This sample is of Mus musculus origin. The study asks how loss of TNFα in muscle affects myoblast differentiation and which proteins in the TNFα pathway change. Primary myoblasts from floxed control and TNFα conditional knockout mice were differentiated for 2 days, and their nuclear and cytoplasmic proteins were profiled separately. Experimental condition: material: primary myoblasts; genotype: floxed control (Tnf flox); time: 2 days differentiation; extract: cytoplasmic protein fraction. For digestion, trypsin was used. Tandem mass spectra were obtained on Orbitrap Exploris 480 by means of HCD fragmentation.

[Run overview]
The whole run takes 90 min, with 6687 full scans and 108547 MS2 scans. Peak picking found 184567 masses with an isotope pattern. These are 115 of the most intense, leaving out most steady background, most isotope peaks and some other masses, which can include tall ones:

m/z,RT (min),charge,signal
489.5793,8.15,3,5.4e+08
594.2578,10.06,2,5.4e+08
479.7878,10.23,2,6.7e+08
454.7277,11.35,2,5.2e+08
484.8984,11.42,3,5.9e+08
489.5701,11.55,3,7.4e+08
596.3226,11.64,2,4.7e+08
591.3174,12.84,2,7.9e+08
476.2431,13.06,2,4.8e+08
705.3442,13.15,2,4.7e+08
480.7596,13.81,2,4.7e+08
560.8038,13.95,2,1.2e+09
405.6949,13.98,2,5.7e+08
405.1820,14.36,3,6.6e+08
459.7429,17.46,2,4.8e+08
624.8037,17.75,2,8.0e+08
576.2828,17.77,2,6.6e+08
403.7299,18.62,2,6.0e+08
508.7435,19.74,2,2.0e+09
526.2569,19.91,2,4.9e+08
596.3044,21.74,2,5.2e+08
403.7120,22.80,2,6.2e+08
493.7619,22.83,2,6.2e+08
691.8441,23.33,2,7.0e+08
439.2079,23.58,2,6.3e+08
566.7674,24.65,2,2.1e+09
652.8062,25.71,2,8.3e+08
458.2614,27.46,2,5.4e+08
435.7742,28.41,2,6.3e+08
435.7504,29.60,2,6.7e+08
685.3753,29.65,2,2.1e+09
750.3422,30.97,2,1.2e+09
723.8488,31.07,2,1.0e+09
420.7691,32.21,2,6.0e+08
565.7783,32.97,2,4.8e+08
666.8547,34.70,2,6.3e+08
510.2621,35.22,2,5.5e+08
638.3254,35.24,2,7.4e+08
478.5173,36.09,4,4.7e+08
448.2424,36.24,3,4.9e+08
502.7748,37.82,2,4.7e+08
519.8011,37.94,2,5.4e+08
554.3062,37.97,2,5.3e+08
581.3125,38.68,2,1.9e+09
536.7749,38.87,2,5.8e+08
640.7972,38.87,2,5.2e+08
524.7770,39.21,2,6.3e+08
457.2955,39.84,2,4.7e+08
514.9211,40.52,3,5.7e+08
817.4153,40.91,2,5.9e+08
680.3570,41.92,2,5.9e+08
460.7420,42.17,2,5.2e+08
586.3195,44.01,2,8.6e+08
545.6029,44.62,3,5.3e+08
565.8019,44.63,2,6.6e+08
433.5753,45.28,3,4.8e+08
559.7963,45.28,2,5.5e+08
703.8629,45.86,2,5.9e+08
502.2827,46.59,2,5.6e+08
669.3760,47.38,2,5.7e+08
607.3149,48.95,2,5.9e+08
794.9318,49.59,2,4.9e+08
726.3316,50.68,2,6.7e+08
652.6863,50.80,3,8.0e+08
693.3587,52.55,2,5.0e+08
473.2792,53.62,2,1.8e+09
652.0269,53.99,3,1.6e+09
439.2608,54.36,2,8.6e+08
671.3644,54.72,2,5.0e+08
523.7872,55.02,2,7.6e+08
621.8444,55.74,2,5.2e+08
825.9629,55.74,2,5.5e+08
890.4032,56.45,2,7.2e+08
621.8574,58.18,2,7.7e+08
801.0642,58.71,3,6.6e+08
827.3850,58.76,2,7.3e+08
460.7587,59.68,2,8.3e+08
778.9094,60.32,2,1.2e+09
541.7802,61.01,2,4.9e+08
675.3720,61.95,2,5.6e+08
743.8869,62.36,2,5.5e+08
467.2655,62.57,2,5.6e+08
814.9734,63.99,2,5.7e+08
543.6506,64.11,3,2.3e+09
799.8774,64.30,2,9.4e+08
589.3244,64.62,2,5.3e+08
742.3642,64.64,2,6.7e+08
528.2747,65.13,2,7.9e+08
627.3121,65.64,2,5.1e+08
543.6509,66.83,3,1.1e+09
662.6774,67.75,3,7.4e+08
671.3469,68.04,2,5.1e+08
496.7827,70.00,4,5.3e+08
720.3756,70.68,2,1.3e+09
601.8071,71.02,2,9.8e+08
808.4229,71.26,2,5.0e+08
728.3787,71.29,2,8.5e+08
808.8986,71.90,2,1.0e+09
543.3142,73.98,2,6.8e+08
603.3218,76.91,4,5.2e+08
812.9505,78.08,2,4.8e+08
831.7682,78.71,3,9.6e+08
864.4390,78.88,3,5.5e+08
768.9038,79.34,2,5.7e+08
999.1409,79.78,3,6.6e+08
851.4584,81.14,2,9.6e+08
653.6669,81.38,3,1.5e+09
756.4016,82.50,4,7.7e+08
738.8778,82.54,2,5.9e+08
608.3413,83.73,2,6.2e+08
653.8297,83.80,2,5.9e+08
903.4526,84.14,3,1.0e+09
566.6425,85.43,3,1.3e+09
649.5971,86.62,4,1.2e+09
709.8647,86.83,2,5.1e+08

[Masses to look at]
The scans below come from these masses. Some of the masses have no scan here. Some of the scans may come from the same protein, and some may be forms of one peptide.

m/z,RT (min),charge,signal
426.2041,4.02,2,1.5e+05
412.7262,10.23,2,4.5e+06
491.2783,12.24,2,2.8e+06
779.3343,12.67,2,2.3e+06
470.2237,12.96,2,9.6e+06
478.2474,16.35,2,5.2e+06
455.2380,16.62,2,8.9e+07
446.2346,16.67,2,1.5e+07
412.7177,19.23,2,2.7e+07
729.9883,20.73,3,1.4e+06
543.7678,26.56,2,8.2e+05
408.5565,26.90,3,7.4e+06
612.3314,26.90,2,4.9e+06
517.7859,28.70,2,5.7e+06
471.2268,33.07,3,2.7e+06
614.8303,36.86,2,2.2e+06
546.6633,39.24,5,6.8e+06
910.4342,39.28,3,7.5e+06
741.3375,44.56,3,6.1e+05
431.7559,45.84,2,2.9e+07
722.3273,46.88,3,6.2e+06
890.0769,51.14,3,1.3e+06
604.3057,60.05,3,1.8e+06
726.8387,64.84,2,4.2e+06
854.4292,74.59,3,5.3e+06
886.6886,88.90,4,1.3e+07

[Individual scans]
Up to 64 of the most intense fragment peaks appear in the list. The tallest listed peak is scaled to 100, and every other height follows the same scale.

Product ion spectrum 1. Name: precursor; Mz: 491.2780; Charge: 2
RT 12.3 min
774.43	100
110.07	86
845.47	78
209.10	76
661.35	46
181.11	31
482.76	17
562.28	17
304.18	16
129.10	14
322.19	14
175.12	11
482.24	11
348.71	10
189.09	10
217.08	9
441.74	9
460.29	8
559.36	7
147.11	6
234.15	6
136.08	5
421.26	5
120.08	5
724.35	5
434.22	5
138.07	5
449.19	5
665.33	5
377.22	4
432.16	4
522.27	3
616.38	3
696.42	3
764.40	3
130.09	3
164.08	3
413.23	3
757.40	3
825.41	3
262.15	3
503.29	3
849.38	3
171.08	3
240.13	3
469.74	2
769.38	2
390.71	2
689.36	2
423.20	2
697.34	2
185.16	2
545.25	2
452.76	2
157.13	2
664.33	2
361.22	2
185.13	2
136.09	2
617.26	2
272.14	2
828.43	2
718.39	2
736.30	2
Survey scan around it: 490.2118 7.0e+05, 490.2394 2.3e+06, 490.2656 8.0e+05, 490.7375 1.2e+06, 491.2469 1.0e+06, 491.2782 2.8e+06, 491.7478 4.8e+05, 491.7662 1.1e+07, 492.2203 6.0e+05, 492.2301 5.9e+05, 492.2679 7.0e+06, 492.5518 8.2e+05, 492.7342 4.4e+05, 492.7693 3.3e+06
Candidate peptides:
1) VGEHVVSVR	probable, 95%
Fragment assignments: 110.07 H immonium; 129.10 a2+; 175.12 y1+; 348.71 y6++; 441.74 y8++; 460.29 y4+; 559.36 y5+; 522.27 b5+; 696.42 y6+; 413.23 y7++; 423.20 b4+; 361.22 y3+

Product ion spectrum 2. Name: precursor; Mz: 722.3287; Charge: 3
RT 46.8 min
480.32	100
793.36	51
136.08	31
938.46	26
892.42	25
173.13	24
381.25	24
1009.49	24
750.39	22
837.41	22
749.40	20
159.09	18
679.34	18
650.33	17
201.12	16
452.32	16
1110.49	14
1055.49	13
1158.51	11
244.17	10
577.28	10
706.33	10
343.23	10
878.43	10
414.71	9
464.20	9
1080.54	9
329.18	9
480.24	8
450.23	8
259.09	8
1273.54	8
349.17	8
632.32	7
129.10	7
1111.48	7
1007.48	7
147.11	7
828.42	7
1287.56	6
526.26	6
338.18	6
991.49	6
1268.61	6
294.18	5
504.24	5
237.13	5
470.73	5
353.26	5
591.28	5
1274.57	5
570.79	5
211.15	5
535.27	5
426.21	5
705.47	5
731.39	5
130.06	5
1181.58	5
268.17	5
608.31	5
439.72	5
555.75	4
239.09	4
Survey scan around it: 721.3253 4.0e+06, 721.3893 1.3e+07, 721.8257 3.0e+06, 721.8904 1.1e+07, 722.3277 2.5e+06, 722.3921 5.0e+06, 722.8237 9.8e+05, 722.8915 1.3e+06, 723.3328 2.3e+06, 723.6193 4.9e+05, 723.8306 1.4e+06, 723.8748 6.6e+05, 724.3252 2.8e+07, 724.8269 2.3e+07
Candidate peptides:
1) VHTPSGAVEECYVSELDSDK	confident, 99%
Fragment assignments: 793.36 y7+; 136.08 Y immonium; 892.42 y8+; 749.40 b8+; 650.33 b7+; 1110.49 b11+; 1055.49 y9+; 1158.51 y10+; 577.28 y5+; 706.33 y6+; 878.43 b9+; 464.20 y4+; 349.17 y3+; 632.32 b7-H2O+; 129.10 y1-H2O+; 1007.48 b10+; 147.11 y1+; 1287.56 y11+; 338.18 b3+; 504.24 b10++; 237.13 b2+; 731.39 b8-H2O+; 439.72 b9++; 555.75 b11++

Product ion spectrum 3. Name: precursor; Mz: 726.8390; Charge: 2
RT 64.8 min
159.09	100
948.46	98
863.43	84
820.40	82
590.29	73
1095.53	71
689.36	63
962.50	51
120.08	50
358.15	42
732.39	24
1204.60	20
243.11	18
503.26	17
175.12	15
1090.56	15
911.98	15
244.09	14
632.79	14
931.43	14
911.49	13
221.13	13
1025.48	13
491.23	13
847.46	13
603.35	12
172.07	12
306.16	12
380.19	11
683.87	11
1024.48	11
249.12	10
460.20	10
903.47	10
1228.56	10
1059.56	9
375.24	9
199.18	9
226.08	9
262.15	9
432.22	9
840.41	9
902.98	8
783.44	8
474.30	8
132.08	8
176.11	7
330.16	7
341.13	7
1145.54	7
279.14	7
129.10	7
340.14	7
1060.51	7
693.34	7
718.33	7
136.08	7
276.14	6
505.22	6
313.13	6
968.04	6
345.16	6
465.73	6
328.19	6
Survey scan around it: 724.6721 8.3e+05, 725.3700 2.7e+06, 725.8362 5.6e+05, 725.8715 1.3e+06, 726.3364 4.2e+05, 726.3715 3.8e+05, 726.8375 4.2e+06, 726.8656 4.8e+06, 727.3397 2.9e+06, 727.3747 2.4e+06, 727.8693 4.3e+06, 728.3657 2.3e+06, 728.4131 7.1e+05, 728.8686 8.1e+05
Candidate peptides:
1) GNWFQMVSAQER	confident, 99%
Fragment assignments: 159.09 W immonium; 948.46 y8+; 820.40 y7+; 590.29 y5+; 1095.53 y9+; 689.36 y6+; 120.08 F immonium; 358.15 b3+; 503.26 y4+; 175.12 y1+; 632.79 y10-NH3++; 931.43 y8-NH3+; 172.07 b2+; 432.22 y3+; 330.16 a3+; 341.13 b3-NH3+; 340.14 b3-H2O+; 718.33 prec-NH3++; 276.14 FQ internal; 505.22 b4+; 465.73 y8-H2O++

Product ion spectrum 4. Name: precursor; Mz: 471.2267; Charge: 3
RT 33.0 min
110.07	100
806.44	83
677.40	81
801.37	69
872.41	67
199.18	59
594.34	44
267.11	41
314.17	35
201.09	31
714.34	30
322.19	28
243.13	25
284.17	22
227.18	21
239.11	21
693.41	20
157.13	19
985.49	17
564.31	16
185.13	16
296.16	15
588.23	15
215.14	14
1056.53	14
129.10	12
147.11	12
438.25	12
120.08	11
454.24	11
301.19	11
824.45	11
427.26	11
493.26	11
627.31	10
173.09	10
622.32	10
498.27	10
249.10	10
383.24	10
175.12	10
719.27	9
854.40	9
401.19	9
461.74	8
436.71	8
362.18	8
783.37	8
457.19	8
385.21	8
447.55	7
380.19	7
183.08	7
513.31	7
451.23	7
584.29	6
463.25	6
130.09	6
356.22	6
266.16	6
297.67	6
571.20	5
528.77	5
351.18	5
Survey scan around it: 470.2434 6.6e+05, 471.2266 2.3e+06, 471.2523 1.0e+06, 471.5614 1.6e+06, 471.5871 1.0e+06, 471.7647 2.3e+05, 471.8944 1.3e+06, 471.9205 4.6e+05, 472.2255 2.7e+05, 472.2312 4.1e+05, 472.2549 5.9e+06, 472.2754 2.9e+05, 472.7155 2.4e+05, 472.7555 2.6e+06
Candidate peptides:
1) AGT(-h2o)NMMMVGVHGPK	likely, 80%
2) something else	unlikely, 20%
Fragment assignments: 110.07 H immonium; 594.34 y6+; 693.41 y7+; 588.23 b6+; 129.10 y1-H2O+; 147.11 y1+; 438.25 y4+; 301.19 y3+; 824.45 y8+; 719.27 b7+; 457.19 b5+; 447.55 y13+++; 130.09 y1-NH3+; 297.67 y6++; 571.20 b6-NH3+; 351.18 GVHG internal

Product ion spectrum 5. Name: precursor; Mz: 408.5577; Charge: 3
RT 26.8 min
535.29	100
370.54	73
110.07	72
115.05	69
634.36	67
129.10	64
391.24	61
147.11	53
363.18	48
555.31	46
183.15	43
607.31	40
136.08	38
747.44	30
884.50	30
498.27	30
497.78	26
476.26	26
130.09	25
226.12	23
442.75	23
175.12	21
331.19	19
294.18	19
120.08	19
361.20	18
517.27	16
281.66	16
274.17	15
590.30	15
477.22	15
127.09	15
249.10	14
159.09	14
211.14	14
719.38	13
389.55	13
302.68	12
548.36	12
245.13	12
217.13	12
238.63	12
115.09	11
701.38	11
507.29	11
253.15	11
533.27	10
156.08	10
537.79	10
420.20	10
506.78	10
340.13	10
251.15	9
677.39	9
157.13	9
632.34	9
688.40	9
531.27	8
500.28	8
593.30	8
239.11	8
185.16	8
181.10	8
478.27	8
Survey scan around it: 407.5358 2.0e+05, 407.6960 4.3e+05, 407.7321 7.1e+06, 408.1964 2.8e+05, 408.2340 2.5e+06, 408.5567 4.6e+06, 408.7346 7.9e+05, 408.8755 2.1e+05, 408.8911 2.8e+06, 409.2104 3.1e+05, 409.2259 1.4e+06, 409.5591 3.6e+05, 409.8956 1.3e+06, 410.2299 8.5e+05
Candidate peptides:
1) GGPQHIVGSPFK	confident, 99%
Fragment assignments: 535.29 y5+; 370.54 y10+++; 110.07 H immonium; 115.05 b2+; 634.36 y6+; 129.10 y1-H2O+; 391.24 y3+; 147.11 y1+; 363.18 PQH internal; 555.31 y10++; 747.44 y7+; 884.50 y8+; 498.27 y9-NH3++; 497.78 y9-H2O++; 476.26 PQHI internal; 130.09 y1-NH3+; 226.12 PQ internal; 442.75 y8++; 294.18 y2+; 120.08 F immonium; 517.27 y5-H2O+; 590.30 b6+; 477.22 b5+; 389.55 y11+++; 245.13 PF internal; 217.13 PF-CO internal; 507.29 y9++ iso1; 420.20 GPQH internal; 506.78 y9++; 251.15 HI internal; 239.11 b5++; 478.27 y4+

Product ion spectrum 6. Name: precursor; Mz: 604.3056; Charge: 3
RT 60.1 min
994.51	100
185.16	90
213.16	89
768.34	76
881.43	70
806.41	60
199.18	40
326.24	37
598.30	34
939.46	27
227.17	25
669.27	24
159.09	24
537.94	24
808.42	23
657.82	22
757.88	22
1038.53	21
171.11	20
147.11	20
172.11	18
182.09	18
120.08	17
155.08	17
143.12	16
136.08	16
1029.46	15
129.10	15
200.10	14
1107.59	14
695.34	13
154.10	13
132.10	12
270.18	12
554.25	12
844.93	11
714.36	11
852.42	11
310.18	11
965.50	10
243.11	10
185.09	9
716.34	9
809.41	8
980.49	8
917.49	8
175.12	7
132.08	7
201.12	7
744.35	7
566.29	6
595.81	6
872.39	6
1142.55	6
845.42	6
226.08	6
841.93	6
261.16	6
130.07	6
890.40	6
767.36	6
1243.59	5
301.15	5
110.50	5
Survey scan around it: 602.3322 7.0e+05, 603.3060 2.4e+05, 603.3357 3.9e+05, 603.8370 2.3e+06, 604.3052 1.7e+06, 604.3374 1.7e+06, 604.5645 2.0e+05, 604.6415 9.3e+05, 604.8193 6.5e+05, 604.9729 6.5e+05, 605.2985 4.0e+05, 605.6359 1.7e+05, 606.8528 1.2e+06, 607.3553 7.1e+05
Candidate peptides:
1) QAPSIATIGSTC(cam)DLNLK with a sodium ion in place of a proton (+21.982 Da) (unlocalised)	probable, 90%
Fragment assignments: 806.41 y15++; 598.30 prec-H2O+++; 537.94 y15+++; 657.82 y12++; 757.88 y14++; 147.11 y1+; 172.11 a2+; 182.09 b2-H2O+; 1029.46 y9+; 129.10 y1-H2O+; 200.10 b2+; 714.36 y13++; 1142.55 y10+; 841.93 y16++; 1243.59 y11+

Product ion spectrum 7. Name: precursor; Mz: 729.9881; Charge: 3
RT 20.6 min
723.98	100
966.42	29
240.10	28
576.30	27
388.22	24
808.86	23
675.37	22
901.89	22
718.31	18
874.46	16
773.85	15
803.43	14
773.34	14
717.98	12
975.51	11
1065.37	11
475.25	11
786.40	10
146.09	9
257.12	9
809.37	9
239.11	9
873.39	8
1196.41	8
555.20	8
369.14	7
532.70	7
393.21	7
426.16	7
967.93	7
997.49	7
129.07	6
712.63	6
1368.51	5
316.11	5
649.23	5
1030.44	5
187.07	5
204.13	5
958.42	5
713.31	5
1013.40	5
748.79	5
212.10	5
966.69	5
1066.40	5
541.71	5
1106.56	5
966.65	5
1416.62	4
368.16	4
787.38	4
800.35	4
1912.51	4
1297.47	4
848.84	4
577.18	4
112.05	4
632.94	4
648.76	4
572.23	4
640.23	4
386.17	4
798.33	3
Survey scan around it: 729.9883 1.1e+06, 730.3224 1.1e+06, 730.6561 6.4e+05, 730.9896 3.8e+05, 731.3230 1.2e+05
Candidate peptides:
1) QQEGEASSQDMTAQVTSPSGK plus a sodium ion in place of a proton (+21.982 Da), site not determined	probable, 90%
Fragment assignments: 723.98 prec-H2O+++; 966.42 y19++; 240.10 b2-NH3+; 576.30 y6+; 388.22 y4+; 808.86 y16++; 675.37 y7+; 901.89 y18++; 874.46 y9+; 773.85 y15++ iso1; 803.43 y8+; 773.34 y15++; 975.51 y10+; 1065.37 b10-NH3+; 475.25 y5+; 786.40 y8-NH3+; 257.12 b2+; 239.11 b2-H2O+; 873.39 y17++; 1196.41 b11-NH3+; 555.20 b5-NH3+; 369.14 b3-NH3+; 393.21 y8-H2O++; 426.16 b4-NH3+; 1368.51 b13-NH3+; 316.11 EGE internal; 1030.44 y20++; 187.07 EG internal; 204.13 y2+; 1106.56 y11+; 368.16 b3-H2O+; 800.35 y16-NH3++; 1297.47 b12-NH3+; 572.23 b5+; 386.17 b3+

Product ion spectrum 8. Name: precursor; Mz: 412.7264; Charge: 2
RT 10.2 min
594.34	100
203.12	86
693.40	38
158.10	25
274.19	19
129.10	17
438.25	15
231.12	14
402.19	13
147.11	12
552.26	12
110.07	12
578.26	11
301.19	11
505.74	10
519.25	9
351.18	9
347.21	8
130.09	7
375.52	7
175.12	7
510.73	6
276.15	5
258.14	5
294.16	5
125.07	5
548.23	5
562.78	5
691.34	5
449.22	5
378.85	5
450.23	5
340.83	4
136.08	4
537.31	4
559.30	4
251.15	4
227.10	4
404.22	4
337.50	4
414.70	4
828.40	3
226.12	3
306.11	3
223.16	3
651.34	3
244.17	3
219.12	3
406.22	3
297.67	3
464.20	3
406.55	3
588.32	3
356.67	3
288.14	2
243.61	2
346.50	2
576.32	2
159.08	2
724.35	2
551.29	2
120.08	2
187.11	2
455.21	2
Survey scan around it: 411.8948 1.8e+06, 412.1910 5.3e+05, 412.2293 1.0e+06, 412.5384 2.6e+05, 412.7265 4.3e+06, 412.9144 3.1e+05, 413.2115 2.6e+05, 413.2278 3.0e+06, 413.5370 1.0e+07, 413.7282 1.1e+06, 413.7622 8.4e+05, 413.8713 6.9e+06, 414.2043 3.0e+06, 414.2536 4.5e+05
Candidate peptides:
1) MVGVHGPK	confident, 99%
Fragment assignments: 594.34 y6+; 203.12 a2+; 693.40 y7+; 129.10 y1-H2O+; 438.25 y4+; 231.12 b2+; 147.11 y1+; 110.07 H immonium; 301.19 y3+; 351.18 GVHG internal; 347.21 y7++; 130.09 y1-NH3+; 294.16 GVH internal; 537.31 y5+; 244.17 y2+; 297.67 y6++; 288.14 b3+

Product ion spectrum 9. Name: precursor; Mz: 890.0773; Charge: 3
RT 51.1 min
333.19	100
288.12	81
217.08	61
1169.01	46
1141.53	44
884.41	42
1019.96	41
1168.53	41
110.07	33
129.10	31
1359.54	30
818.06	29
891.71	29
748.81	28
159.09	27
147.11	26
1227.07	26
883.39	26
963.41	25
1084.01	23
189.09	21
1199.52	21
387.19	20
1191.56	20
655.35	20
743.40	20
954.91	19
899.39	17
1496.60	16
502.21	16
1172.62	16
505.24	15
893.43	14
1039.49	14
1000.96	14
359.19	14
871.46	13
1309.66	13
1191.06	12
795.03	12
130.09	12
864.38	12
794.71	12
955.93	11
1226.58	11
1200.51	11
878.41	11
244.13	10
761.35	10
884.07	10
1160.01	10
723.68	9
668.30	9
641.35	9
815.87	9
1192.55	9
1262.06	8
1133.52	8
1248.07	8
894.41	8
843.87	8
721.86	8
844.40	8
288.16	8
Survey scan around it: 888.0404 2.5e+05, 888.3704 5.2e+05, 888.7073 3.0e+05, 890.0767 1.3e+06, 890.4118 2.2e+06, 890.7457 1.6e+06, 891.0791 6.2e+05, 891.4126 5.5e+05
Candidate peptides:
1) SEAVDKIQSTLHC(cam)C(cam)GVTNYGDWK	confident, 99%
Fragment assignments: 333.19 y2+; 288.12 b3+; 217.08 b2+; 1141.53 y19++; 884.41 prec-NH3+++; 1019.96 y17++; 1168.53 b21++; 110.07 H immonium; 129.10 y1-H2O+; 1359.54 y11+; 748.81 y12++; 159.09 W immonium; 147.11 y1+; 1227.07 y21++ iso1; 883.39 y7+; 963.41 y16++; 1084.01 y18++; 189.09 a2+; 1199.52 y10+; 387.19 b4+; 1191.56 y20++ iso1; 655.35 b12++; 743.40 b7+; 954.91 y16-NH3++; 899.39 y15++; 1496.60 y12+; 502.21 b5+; 1172.62 b11+; 505.24 y4+; 893.43 b16++; 1039.49 y9+; 1000.96 b18++; 359.19 a4+; 871.46 b8+; 1309.66 b12+; 1191.06 y20++; 130.09 y1-NH3+; 1226.58 y21++; 244.13 DK internal; 884.07 prec-H2O+++; 1160.01 b21-NH3++; 668.30 y5+; 843.87 b15++

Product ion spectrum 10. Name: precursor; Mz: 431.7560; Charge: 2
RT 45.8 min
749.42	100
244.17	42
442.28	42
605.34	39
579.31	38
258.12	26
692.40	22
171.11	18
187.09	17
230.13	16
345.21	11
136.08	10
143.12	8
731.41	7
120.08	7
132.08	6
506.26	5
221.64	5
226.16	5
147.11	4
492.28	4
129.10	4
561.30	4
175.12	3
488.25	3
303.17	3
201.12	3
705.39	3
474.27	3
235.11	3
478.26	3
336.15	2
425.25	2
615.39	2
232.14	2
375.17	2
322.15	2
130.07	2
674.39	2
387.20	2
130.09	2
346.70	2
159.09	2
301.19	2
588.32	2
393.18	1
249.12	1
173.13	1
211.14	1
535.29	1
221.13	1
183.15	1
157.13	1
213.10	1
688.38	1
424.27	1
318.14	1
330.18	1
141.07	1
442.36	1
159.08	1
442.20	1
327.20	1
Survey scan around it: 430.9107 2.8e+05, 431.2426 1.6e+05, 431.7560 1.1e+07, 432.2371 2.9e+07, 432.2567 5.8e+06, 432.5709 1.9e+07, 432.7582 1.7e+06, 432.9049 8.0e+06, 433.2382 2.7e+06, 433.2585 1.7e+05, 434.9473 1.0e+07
Candidate peptides:
1) IGISFTPK	confident, 99%
Fragment assignments: 749.42 y7+; 244.17 y2+; 579.31 y5+; 692.40 y6+; 171.11 b2+; 345.21 y3+; 143.12 a2+; 731.41 y7-H2O+; 120.08 F immonium; 226.16 y2-H2O+; 147.11 y1+; 492.28 y4+; 129.10 y1-H2O+; 561.30 y5-H2O+; 201.12 IS internal; 474.27 y4-H2O+; 235.11 SF internal; 336.15 SFT internal; 674.39 y6-H2O+; 130.09 y1-NH3+; 346.70 y6++; 249.12 FT internal; 173.13 IS-CO internal; 221.13 FT-CO internal; 318.14 SFT-H2O internal; 327.20 y3-H2O+

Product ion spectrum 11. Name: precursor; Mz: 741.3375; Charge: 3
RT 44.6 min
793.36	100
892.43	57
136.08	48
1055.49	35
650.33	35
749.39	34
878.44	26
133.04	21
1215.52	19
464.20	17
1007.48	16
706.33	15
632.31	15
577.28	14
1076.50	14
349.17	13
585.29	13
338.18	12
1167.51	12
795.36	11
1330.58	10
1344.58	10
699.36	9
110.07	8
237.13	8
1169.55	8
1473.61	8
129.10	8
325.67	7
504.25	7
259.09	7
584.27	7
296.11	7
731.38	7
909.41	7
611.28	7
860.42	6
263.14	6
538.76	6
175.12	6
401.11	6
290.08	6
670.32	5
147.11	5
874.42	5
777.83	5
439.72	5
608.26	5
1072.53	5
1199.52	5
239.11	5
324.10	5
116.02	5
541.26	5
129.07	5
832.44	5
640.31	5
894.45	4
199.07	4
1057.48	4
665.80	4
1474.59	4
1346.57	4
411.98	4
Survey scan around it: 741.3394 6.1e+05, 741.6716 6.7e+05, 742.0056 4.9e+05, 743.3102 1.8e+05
Against scan 2, the neutral mass is about 57.03 Da heavier. The peaks in common include scan 2's y1+, y3+, y4+, y5+, y6+, y7+, y8+ and y9+. Moved by the same mass, divided by the ion's charge: scan 2's b11+ to 1167.51, b11++ to 584.27, y10+ to 1215.52, y11+ to 1344.58.
Candidate peptides:
1) VHTPSGAVEEC(cam)YVSELDSDK	confident, 99%
Fragment assignments: 793.36 y7+; 892.43 y8+; 136.08 Y immonium; 1055.49 y9+; 650.33 b7+; 749.39 b8+; 878.44 b9+; 133.04 C(cam) immonium; 1215.52 y10+; 464.20 y4+; 1007.48 b10+; 706.33 y6+; 632.31 b7-H2O+; 577.28 y5+; 349.17 y3+; 338.18 b3+; 1167.51 b11+; 1330.58 b12+; 1344.58 y11+; 110.07 H immonium; 237.13 b2+; 1473.61 y12+; 129.10 y1-H2O+; 325.67 b7++; 504.25 b10++; 259.09 EE internal; 584.27 b11++; 296.11 C(cam)Y-CO internal; 731.38 b8-H2O+; 860.42 b9-H2O+; 147.11 y1+; 874.42 y8-H2O+; 777.83 y13-H2O++; 439.72 b9++; 608.26 y10++; 239.11 HT internal; 324.10 C(cam)Y internal; 541.26 PSGAVE internal; 129.07 GA internal; 665.80 b12++

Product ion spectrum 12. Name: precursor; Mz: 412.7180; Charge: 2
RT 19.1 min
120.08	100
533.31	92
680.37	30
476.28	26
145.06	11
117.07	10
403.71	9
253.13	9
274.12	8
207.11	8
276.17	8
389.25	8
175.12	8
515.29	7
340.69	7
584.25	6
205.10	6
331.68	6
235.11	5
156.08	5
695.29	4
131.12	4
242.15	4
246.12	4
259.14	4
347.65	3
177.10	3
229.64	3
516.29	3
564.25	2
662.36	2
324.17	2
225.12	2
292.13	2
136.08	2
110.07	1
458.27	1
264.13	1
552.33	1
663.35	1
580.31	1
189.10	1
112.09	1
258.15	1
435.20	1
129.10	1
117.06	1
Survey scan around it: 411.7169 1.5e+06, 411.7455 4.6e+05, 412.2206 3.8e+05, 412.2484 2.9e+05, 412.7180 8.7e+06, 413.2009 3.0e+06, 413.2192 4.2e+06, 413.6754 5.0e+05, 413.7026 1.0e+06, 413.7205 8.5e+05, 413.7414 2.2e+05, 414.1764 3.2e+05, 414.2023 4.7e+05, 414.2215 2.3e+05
Candidate peptides:
1) GSFGSITR	confident, 99%
Fragment assignments: 120.08 F immonium; 533.31 y5+; 680.37 y6+; 476.28 y4+; 145.06 b2+; 117.07 a2+; 403.71 prec-H2O++; 274.12 b3-H2O+; 207.11 SF-CO internal; 276.17 y2+; 389.25 y3+; 175.12 y1+; 515.29 y5-H2O+; 340.69 y6++; 205.10 FG internal; 331.68 y6-H2O++; 235.11 SF internal; 259.14 y2-NH3+; 177.10 FG-CO internal; 229.64 y4-H2O++; 662.36 y6-H2O+; 292.13 b3+; 458.27 y4-H2O+; 264.13 a3+; 663.35 y6-NH3+; 112.09 R-NH3 immonium

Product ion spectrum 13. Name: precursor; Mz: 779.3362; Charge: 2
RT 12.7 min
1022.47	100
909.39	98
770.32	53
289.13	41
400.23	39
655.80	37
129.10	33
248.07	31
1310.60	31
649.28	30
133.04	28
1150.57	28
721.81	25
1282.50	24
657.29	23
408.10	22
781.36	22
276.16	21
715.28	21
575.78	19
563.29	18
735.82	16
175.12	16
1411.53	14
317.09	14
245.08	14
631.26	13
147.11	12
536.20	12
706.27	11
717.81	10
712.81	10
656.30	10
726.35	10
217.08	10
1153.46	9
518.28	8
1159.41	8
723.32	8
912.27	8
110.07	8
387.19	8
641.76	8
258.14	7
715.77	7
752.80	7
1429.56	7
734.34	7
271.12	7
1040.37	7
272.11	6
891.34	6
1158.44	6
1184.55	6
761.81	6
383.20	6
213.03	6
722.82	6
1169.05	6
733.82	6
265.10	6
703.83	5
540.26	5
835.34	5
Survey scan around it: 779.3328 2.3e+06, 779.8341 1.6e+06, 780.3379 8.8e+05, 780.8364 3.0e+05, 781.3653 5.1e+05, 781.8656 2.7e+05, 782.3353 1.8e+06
Candidate peptides:
1) SC(cam)C(cam)KLEGC(cam)YPQR	confident, 99%
Fragment assignments: 1022.47 y8+; 909.39 y7+; 770.32 prec-H2O++; 289.13 C(cam)K internal; 400.23 y3+; 655.80 y10++; 248.07 b2+; 1310.60 y10+; 649.28 b5+; 133.04 C(cam) immonium; 1150.57 y9+; 408.10 b3+; 575.78 y9++; 563.29 y4+; 735.82 y11++; 175.12 y1+; 631.26 b5-H2O+; 536.20 b4+; 723.32 y5+; 1158.44 b9+; 383.20 y3-NH3+; 835.34 b7+

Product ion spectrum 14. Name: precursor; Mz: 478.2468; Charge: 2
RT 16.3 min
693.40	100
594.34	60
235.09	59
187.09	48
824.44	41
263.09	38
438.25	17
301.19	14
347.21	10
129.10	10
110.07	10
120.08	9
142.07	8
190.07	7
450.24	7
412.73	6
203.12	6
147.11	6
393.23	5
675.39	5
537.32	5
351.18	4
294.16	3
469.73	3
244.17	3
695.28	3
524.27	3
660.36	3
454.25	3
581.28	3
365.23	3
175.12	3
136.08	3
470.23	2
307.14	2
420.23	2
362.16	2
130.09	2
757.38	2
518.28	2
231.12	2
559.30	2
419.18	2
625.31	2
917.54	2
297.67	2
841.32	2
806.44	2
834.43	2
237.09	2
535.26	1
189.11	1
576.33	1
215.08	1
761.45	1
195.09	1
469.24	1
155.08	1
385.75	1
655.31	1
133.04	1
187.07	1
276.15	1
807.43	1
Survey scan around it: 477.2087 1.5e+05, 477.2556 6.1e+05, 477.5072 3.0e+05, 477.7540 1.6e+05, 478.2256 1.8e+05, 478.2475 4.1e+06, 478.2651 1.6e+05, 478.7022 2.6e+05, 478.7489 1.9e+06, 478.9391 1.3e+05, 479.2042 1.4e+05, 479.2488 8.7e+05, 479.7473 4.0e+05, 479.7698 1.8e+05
Relative to scan 8, the neutral mass is about 131.04 Da heavier. The peaks in common include scan 8's y2+, y3+, y4+, y5+, y6+, y6++, y7+ and y7++. Shifted by that mass: scan 8's b2+ to 362.16 (b3+ here), b3+ to 419.18 (b4+ here).
Candidate peptides:
1) MMVGVHGPK	confident, 99%
Fragment assignments: 693.40 y7+; 594.34 y6+; 235.09 a2+; 824.44 y8+; 263.09 b2+; 438.25 y4+; 301.19 y3+; 347.21 y7++; 129.10 y1-H2O+; 110.07 H immonium; 412.73 y8++; 203.12 MV-CO internal; 147.11 y1+; 393.23 VGVH internal; 537.32 y5+; 351.18 GVHG internal; 294.16 GVH internal; 469.73 prec-NH3++; 244.17 y2+; 420.23 y4-H2O+; 362.16 b3+; 130.09 y1-NH3+; 231.12 MV internal; 419.18 b4+; 297.67 y6++; 195.09 HG internal; 469.24 prec-H2O++; 155.08 GP internal; 655.31 b6+

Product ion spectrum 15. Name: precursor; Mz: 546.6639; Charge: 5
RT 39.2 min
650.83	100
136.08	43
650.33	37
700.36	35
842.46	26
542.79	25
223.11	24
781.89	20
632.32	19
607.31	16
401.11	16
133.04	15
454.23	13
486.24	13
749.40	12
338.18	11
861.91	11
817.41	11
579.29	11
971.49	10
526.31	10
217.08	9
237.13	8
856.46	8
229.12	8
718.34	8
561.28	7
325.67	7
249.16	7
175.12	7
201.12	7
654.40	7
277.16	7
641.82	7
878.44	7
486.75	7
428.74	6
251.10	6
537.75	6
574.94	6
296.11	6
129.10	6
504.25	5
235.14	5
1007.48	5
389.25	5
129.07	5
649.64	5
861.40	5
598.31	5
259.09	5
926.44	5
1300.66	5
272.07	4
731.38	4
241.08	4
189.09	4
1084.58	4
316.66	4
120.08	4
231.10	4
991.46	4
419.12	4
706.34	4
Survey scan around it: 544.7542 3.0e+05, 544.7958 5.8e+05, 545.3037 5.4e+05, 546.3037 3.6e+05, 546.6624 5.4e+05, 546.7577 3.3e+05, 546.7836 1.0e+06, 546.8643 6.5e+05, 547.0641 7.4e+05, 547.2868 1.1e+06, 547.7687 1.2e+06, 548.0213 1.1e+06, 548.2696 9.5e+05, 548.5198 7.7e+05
Compared with scan 11, this peptide measures about 507.29 Da heavier. Shared peaks include scan 11's b2+, b3+, b7+, b7++, b8+, b9+, b10+ and b10++. Moved by the same mass: scan 11's y1+ to 654.40 (y5+ here), y3+ to 856.46 (y7+ here), y4+ to 971.49 (y8+ here), y5+ to 1084.58 (y9+ here), y7+ to 1300.66 (y11+ here).
Candidate peptides:
1) VHTPSGAVEEC(cam)YVSELDSDKHTIR	confident, 99%
Fragment assignments: 650.83 y11++; 136.08 Y immonium; 650.33 b7+; 700.36 y12++; 542.79 y9++; 781.89 y13++; 632.32 b7-H2O+; 607.31 y10++; 401.11 EEC(cam)-H2O internal; 133.04 C(cam) immonium; 749.40 b8+; 338.18 b3+; 861.91 y14++; 579.29 b6+; 971.49 y8+; 526.31 y4+; 217.08 SE internal; 237.13 b2+; 856.46 y7+; 229.12 VE internal; 561.28 b6-H2O+; 325.67 b7++; 175.12 y1+; 201.12 VE-CO internal; 654.40 y5+; 641.82 y11-H2O++; 878.44 b9+; 428.74 y7++; 574.94 y14+++; 504.25 b10++; 1007.48 b10+; 389.25 y3+; 129.07 GA internal; 598.31 y10-H2O++; 259.09 EE internal; 926.44 y15++; 1300.66 y11+; 731.38 b8-H2O+; 241.08 EE-H2O internal; 189.09 SE-CO internal; 1084.58 y9+; 316.66 b7-H2O++; 419.12 EEC(cam) internal

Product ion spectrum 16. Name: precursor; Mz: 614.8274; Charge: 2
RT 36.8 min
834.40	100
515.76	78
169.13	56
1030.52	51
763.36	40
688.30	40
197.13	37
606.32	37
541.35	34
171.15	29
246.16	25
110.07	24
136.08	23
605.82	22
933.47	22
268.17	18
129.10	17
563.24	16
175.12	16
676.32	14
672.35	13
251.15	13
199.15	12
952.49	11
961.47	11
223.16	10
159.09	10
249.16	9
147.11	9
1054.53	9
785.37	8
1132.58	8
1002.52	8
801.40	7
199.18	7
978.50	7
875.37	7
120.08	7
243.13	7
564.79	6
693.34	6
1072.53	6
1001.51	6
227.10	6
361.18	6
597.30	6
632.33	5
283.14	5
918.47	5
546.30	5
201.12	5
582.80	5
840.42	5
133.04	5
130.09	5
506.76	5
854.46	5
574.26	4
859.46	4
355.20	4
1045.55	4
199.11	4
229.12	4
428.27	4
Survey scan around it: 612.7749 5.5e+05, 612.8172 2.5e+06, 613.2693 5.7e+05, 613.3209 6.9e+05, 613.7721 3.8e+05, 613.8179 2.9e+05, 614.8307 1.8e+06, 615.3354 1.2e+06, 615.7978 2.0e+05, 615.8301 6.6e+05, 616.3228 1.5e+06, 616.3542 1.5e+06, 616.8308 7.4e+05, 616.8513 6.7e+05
Candidate peptides:
1) VVPVASLSDDAR	probable, 90%
Fragment assignments: 834.40 y8+; 515.76 y10++; 169.13 VP-CO internal; 1030.52 y10+; 763.36 y7+; 197.13 VP internal; 606.32 prec-NH3++; 171.15 a2+; 246.16 y2+; 605.82 prec-H2O++; 933.47 y9+; 268.17 PVA internal; 563.24 y5+; 175.12 y1+; 676.32 y6+; 199.15 b2+; 1054.53 b11+; 361.18 y3+; 201.12 SL internal; 506.76 y10-H2O++; 355.20 PVAS internal

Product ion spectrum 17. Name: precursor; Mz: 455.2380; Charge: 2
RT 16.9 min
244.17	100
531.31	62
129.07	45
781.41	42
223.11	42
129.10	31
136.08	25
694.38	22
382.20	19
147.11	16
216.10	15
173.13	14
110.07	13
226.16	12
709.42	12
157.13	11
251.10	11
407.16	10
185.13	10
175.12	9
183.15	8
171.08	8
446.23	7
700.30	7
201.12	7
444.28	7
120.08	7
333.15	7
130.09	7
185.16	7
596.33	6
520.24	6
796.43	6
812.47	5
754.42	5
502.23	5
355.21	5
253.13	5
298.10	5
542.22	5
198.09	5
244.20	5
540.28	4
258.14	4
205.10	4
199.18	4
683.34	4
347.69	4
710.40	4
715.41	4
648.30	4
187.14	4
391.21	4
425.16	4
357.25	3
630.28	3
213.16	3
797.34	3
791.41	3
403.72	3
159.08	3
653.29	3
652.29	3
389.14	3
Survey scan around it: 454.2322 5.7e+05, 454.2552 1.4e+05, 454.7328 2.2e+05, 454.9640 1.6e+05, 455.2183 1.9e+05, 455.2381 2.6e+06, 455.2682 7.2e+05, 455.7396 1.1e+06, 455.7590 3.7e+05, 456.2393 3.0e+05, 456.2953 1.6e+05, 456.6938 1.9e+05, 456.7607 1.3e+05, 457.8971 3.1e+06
Candidate peptides:
1) GASYSSIPK	confident, 99%
Fragment assignments: 244.17 y2+; 531.31 y5+; 129.07 b2+; 781.41 y7+; 223.11 SY-CO internal; 129.10 y1-H2O+; 136.08 Y immonium; 694.38 y6+; 382.20 y7-H2O++; 147.11 y1+; 216.10 b3+; 173.13 SI-CO internal; 226.16 y2-H2O+; 251.10 SY internal; 446.23 prec-H2O++; 201.12 SI internal; 444.28 y4+; 130.09 y1-NH3+; 198.09 b3-H2O+; 347.69 y6++; 648.30 b7-H2O+; 391.21 y7++; 357.25 y3+; 159.08 AS internal

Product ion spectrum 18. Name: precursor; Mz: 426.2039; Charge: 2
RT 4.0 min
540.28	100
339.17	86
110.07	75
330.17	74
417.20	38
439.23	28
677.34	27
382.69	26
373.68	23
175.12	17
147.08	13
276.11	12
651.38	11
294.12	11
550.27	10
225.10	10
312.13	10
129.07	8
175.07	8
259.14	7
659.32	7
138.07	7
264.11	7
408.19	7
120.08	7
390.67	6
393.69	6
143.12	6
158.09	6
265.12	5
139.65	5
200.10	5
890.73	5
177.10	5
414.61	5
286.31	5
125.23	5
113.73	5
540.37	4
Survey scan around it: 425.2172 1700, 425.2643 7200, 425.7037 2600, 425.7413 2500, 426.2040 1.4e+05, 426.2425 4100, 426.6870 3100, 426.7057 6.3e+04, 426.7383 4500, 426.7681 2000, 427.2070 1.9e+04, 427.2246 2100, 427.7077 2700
Candidate peptides:
1) SSHTYTR	confident, 99%
Fragment assignments: 540.28 y4+; 339.17 y5++; 110.07 H immonium; 330.17 y5-H2O++; 417.20 prec-H2O++; 439.23 y3+; 677.34 y5+; 382.69 y6++; 373.68 y6-H2O++; 175.12 y1+; 147.08 a2+; 294.12 b3-H2O+; 225.10 SH internal; 312.13 b3+; 175.07 b2+; 259.14 y2-NH3+; 659.32 y5-H2O+; 158.09 y1-NH3+; 265.12 TY internal

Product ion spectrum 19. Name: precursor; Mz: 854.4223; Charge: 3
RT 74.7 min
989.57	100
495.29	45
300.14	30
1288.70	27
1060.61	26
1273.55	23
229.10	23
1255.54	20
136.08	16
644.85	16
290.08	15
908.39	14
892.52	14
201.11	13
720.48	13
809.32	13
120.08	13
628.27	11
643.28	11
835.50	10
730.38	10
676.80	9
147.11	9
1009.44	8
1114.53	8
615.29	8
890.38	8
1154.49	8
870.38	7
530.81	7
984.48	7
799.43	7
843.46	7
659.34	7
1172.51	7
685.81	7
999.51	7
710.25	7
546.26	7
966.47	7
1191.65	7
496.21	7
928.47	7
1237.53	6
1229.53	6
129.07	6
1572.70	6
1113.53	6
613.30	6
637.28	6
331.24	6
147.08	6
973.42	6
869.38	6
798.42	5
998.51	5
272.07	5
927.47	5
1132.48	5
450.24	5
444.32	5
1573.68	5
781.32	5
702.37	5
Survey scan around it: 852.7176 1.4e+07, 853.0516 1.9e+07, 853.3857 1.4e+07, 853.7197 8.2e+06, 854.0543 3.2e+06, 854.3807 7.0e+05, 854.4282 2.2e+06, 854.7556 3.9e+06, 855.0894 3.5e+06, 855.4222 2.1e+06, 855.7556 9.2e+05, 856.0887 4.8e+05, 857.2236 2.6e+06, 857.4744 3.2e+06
Candidate peptides:
1) EC(cam)PEGHVVTYTPMAPGN(deam)YLIAIK	confident, 98%
Fragment assignments: 989.57 y9+; 495.29 y9++; 300.14 PMA internal; 1288.70 y12+; 1060.61 y10+; 1273.55 b11+; 229.10 PM internal; 1255.54 b11-H2O+; 136.08 Y immonium; 644.85 y12++; 290.08 b2+; 908.39 b8+; 892.52 y8+; 201.11 PM-CO internal; 809.32 b7+; 628.27 b11-H2O++; 835.50 y7+; 676.80 b12-H2O++; 147.11 y1+; 1009.44 b9+; 890.38 b8-H2O+; 1154.49 b10-H2O+; 530.81 y10++; 659.34 PGN(deam)YLI internal; 1172.51 b10+; 685.81 b12++; 710.25 b6+; 546.26 PGN(deam)YL internal; 1191.65 y11+; 496.21 b9-H2O++; 1572.70 b14+; 637.28 b11++; 331.24 y3+; 272.07 b2-H2O+; 444.32 y4+

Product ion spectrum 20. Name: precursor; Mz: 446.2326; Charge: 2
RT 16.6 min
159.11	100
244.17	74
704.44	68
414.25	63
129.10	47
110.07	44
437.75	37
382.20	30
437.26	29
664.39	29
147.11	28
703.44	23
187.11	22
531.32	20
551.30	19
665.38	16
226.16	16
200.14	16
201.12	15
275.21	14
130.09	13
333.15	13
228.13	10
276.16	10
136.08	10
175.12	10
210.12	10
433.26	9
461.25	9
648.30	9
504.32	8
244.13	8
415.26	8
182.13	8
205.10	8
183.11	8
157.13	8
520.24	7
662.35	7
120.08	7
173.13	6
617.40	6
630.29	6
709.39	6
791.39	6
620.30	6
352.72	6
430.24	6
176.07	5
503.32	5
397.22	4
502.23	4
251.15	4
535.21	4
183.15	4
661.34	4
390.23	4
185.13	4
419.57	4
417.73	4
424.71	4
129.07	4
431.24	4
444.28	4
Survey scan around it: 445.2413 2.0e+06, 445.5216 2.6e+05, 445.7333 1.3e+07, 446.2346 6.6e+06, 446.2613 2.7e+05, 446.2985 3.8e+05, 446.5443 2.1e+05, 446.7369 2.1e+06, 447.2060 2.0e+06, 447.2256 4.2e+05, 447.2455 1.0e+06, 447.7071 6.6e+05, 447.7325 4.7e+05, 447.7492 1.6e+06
Compared with scan 17, this peptide measures about 18.01 Da lighter. Shared peaks include scan 17's b2+, y1+, y2+, y4+ and y5+. Moved by the same mass, divided by the ion's charge: scan 17's y7++ to 382.20.
Candidate peptides:
1) GAS(-h2o)YSSIPK	probable, 85%
2) something else	unlikely, 15%
Fragment assignments: 244.17 y2+; 129.10 y1-H2O+; 382.20 y7++; 147.11 y1+; 531.32 y5+; 226.16 y2-H2O+; 130.09 y1-NH3+; 136.08 Y immonium; 648.30 b7+; 630.29 b7-H2O+; 620.30 a7+; 535.21 b6+; 417.73 y8++; 129.07 b2+; 444.28 y4+

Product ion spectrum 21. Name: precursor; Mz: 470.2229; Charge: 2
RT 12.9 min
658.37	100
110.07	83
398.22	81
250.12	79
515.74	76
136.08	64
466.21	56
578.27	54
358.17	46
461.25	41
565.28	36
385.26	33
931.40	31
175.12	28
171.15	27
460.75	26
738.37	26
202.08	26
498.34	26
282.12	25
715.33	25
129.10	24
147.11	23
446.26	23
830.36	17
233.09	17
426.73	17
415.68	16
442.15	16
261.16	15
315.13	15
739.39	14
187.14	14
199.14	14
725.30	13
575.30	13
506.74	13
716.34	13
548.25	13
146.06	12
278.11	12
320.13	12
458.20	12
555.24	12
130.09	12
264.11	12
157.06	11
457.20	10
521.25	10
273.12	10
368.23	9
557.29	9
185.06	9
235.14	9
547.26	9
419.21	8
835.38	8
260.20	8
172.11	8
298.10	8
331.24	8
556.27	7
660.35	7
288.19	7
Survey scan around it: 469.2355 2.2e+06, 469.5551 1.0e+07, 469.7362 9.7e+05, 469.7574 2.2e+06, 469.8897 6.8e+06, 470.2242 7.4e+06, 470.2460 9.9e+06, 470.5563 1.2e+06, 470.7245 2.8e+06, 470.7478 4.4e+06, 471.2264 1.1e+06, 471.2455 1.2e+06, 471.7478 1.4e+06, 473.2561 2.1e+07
Candidate peptides:
1) SNYEN(deam)ALK	probable, 90%
Fragment assignments: 136.08 Y immonium; 738.37 y6+; 202.08 b2+; 129.10 y1-H2O+; 147.11 y1+; 446.26 y4+; 575.30 y5+; 130.09 y1-NH3+; 185.06 b2-NH3+; 835.38 y7-NH3+; 260.20 y2+; 331.24 y3+

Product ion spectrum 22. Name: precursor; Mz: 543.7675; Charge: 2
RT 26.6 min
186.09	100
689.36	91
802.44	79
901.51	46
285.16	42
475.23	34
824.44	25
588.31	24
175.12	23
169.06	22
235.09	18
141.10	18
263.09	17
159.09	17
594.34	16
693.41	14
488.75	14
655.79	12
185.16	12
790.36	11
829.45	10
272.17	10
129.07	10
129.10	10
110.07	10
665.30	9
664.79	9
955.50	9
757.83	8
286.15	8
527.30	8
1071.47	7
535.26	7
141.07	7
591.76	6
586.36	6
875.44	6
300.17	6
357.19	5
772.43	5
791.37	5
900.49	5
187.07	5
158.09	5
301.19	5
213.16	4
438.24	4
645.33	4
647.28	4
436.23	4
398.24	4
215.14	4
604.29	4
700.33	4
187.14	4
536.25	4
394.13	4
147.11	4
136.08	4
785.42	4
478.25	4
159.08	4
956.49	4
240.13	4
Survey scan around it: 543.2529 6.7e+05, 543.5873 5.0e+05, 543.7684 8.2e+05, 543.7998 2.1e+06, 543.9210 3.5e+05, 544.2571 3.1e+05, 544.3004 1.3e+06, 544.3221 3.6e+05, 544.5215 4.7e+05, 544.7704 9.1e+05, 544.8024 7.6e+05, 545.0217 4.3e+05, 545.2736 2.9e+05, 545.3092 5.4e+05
Against scan 14, this peptide measures about 131.04 Da heavier. Shared peaks include that scan's b2+, y1+, y3+, y4+, y6+, y7+ and y8+. Shifted by that mass, divided by the ion's charge: scan 14's y8++ to 478.25 (y9++ here).
Candidate peptides:
1) MMMVGVHGPK	probable, 95%
Fragment assignments: 824.44 y8+; 235.09 a2+; 263.09 b2+; 594.34 y6+; 693.41 y7+; 129.10 y1-H2O+; 110.07 H immonium; 955.50 y9+; 535.26 prec-NH3++; 301.19 y3+; 438.24 y4+; 394.13 b3+; 147.11 y1+; 478.25 y9++

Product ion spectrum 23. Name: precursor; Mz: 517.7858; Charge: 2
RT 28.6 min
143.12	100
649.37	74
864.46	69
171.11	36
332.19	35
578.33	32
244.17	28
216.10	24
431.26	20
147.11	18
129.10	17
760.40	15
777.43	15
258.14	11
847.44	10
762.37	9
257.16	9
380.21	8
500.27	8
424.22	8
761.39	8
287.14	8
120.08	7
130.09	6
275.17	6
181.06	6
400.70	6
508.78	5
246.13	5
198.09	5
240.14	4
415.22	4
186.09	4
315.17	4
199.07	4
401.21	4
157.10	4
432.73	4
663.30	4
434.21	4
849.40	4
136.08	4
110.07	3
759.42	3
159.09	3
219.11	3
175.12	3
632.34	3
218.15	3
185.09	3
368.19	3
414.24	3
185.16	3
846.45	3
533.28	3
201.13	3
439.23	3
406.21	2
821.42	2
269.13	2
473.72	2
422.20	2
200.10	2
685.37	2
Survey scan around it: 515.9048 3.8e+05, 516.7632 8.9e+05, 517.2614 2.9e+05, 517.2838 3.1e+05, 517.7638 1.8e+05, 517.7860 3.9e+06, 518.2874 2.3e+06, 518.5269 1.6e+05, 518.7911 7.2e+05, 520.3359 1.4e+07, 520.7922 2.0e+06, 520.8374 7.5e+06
Candidate peptides:
1) GLSQAFVGQK	confident, 99%
Fragment assignments: 143.12 a2+; 649.37 y6+; 864.46 y8+; 171.11 b2+; 332.19 y3+; 578.33 y5+; 216.10 SQ internal; 431.26 y4+; 147.11 y1+; 129.10 y1-H2O+; 760.40 b8+; 777.43 y7+; 258.14 b3+; 847.44 y8-NH3+; 257.16 y2-H2O+; 424.22 y8-NH3++; 287.14 SQA internal; 120.08 F immonium; 130.09 y1-NH3+; 275.17 y2+; 508.78 prec-H2O++; 198.09 SQ-H2O internal; 240.14 b3-H2O+; 186.09 GQ internal; 315.17 y3-NH3+; 157.10 VG internal; 432.73 y8++; 219.11 AF internal; 632.34 y6-NH3+; 368.19 b4-H2O+; 414.24 y4-NH3+; 846.45 y8-H2O+; 201.13 LS internal; 439.23 b5-H2O+; 269.13 SQA-H2O internal; 200.10 QA internal; 685.37 b7-H2O+

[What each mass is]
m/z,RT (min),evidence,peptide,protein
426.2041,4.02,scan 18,SSHTYTR,Flnc
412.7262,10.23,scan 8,MVGVHGPK,Flnc
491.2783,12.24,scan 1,VGEHVVSVR,Flnc
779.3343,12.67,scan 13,SC(cam)C(cam)KLEGC(cam)YPQR,Tspan6
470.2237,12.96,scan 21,SNYEN(deam)ALK,Tspan6
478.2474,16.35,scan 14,MMVGVHGPK,Flnc
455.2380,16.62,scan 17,GASYSSIPK,Flnc
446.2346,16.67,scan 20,GAS(-h2o)YSSIPK,Flnc
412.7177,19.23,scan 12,GSFGSITR,Flnc
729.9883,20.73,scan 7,"QQEGEASSQDMTAQVTSPSGK and a sodium ion in place of a proton (+21.982 Da), position not fixed by the fragments",Flnc
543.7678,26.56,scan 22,MMMVGVHGPK,Flnc
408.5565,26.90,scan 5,GGPQHIVGSPFK,Flnc
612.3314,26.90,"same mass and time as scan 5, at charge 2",GGPQHIVGSPFK,Flnc
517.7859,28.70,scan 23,GLSQAFVGQK,Flnc
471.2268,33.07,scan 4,AGT(-h2o)NMMMVGVHGPK (uncertain),"Flnc, if the peptide is right"
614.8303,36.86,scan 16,VVPVASLSDDAR,Flnc
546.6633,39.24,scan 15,VHTPSGAVEEC(cam)YVSELDSDKHTIR,Flnc
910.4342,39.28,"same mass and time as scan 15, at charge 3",VHTPSGAVEEC(cam)YVSELDSDKHTIR,Flnc
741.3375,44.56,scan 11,VHTPSGAVEEC(cam)YVSELDSDK,Flnc
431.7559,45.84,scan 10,IGISFTPK,Flnc
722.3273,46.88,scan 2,VHTPSGAVEECYVSELDSDK,Flnc
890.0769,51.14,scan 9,SEAVDKIQSTLHC(cam)C(cam)GVTNYGDWK,Tspan6
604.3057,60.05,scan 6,"QAPSIATIGSTC(cam)DLNLK and a sodium ion in place of a proton (+21.982 Da), position not fixed by the fragments",Flnc
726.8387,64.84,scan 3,GNWFQMVSAQER,Flnc
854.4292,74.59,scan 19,EC(cam)PEGHVVTYTPMAPGN(deam)YLIAIK,Flnc
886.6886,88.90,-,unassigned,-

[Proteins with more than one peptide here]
- Scans 1, 2, 3, 5, 6, 7, 8, 10, 11, 12, 14, 15, 16, 17, 18, 19, 20, 22 and 23: 17 peptides of Filamin-C (Flnc, Q8VHX6). These scans cover residues 2002-2009, 2011-2019, 2144-2160, 2163-2174, 2182-2188, 2233-2261, 2399-2410, 2445-2468, 2555-2577, 2579-2590, 2623-2631, 2645-2654 and 2668-2677 of its 2726 residues. Scan 4 may belong here too.
- Scans 9, 13 and 21: 3 peptides of Tetraspanin-6 (Tspan6, O70401). These scans cover residues 124-131, 141-163 and 176-187 of its 245 residues.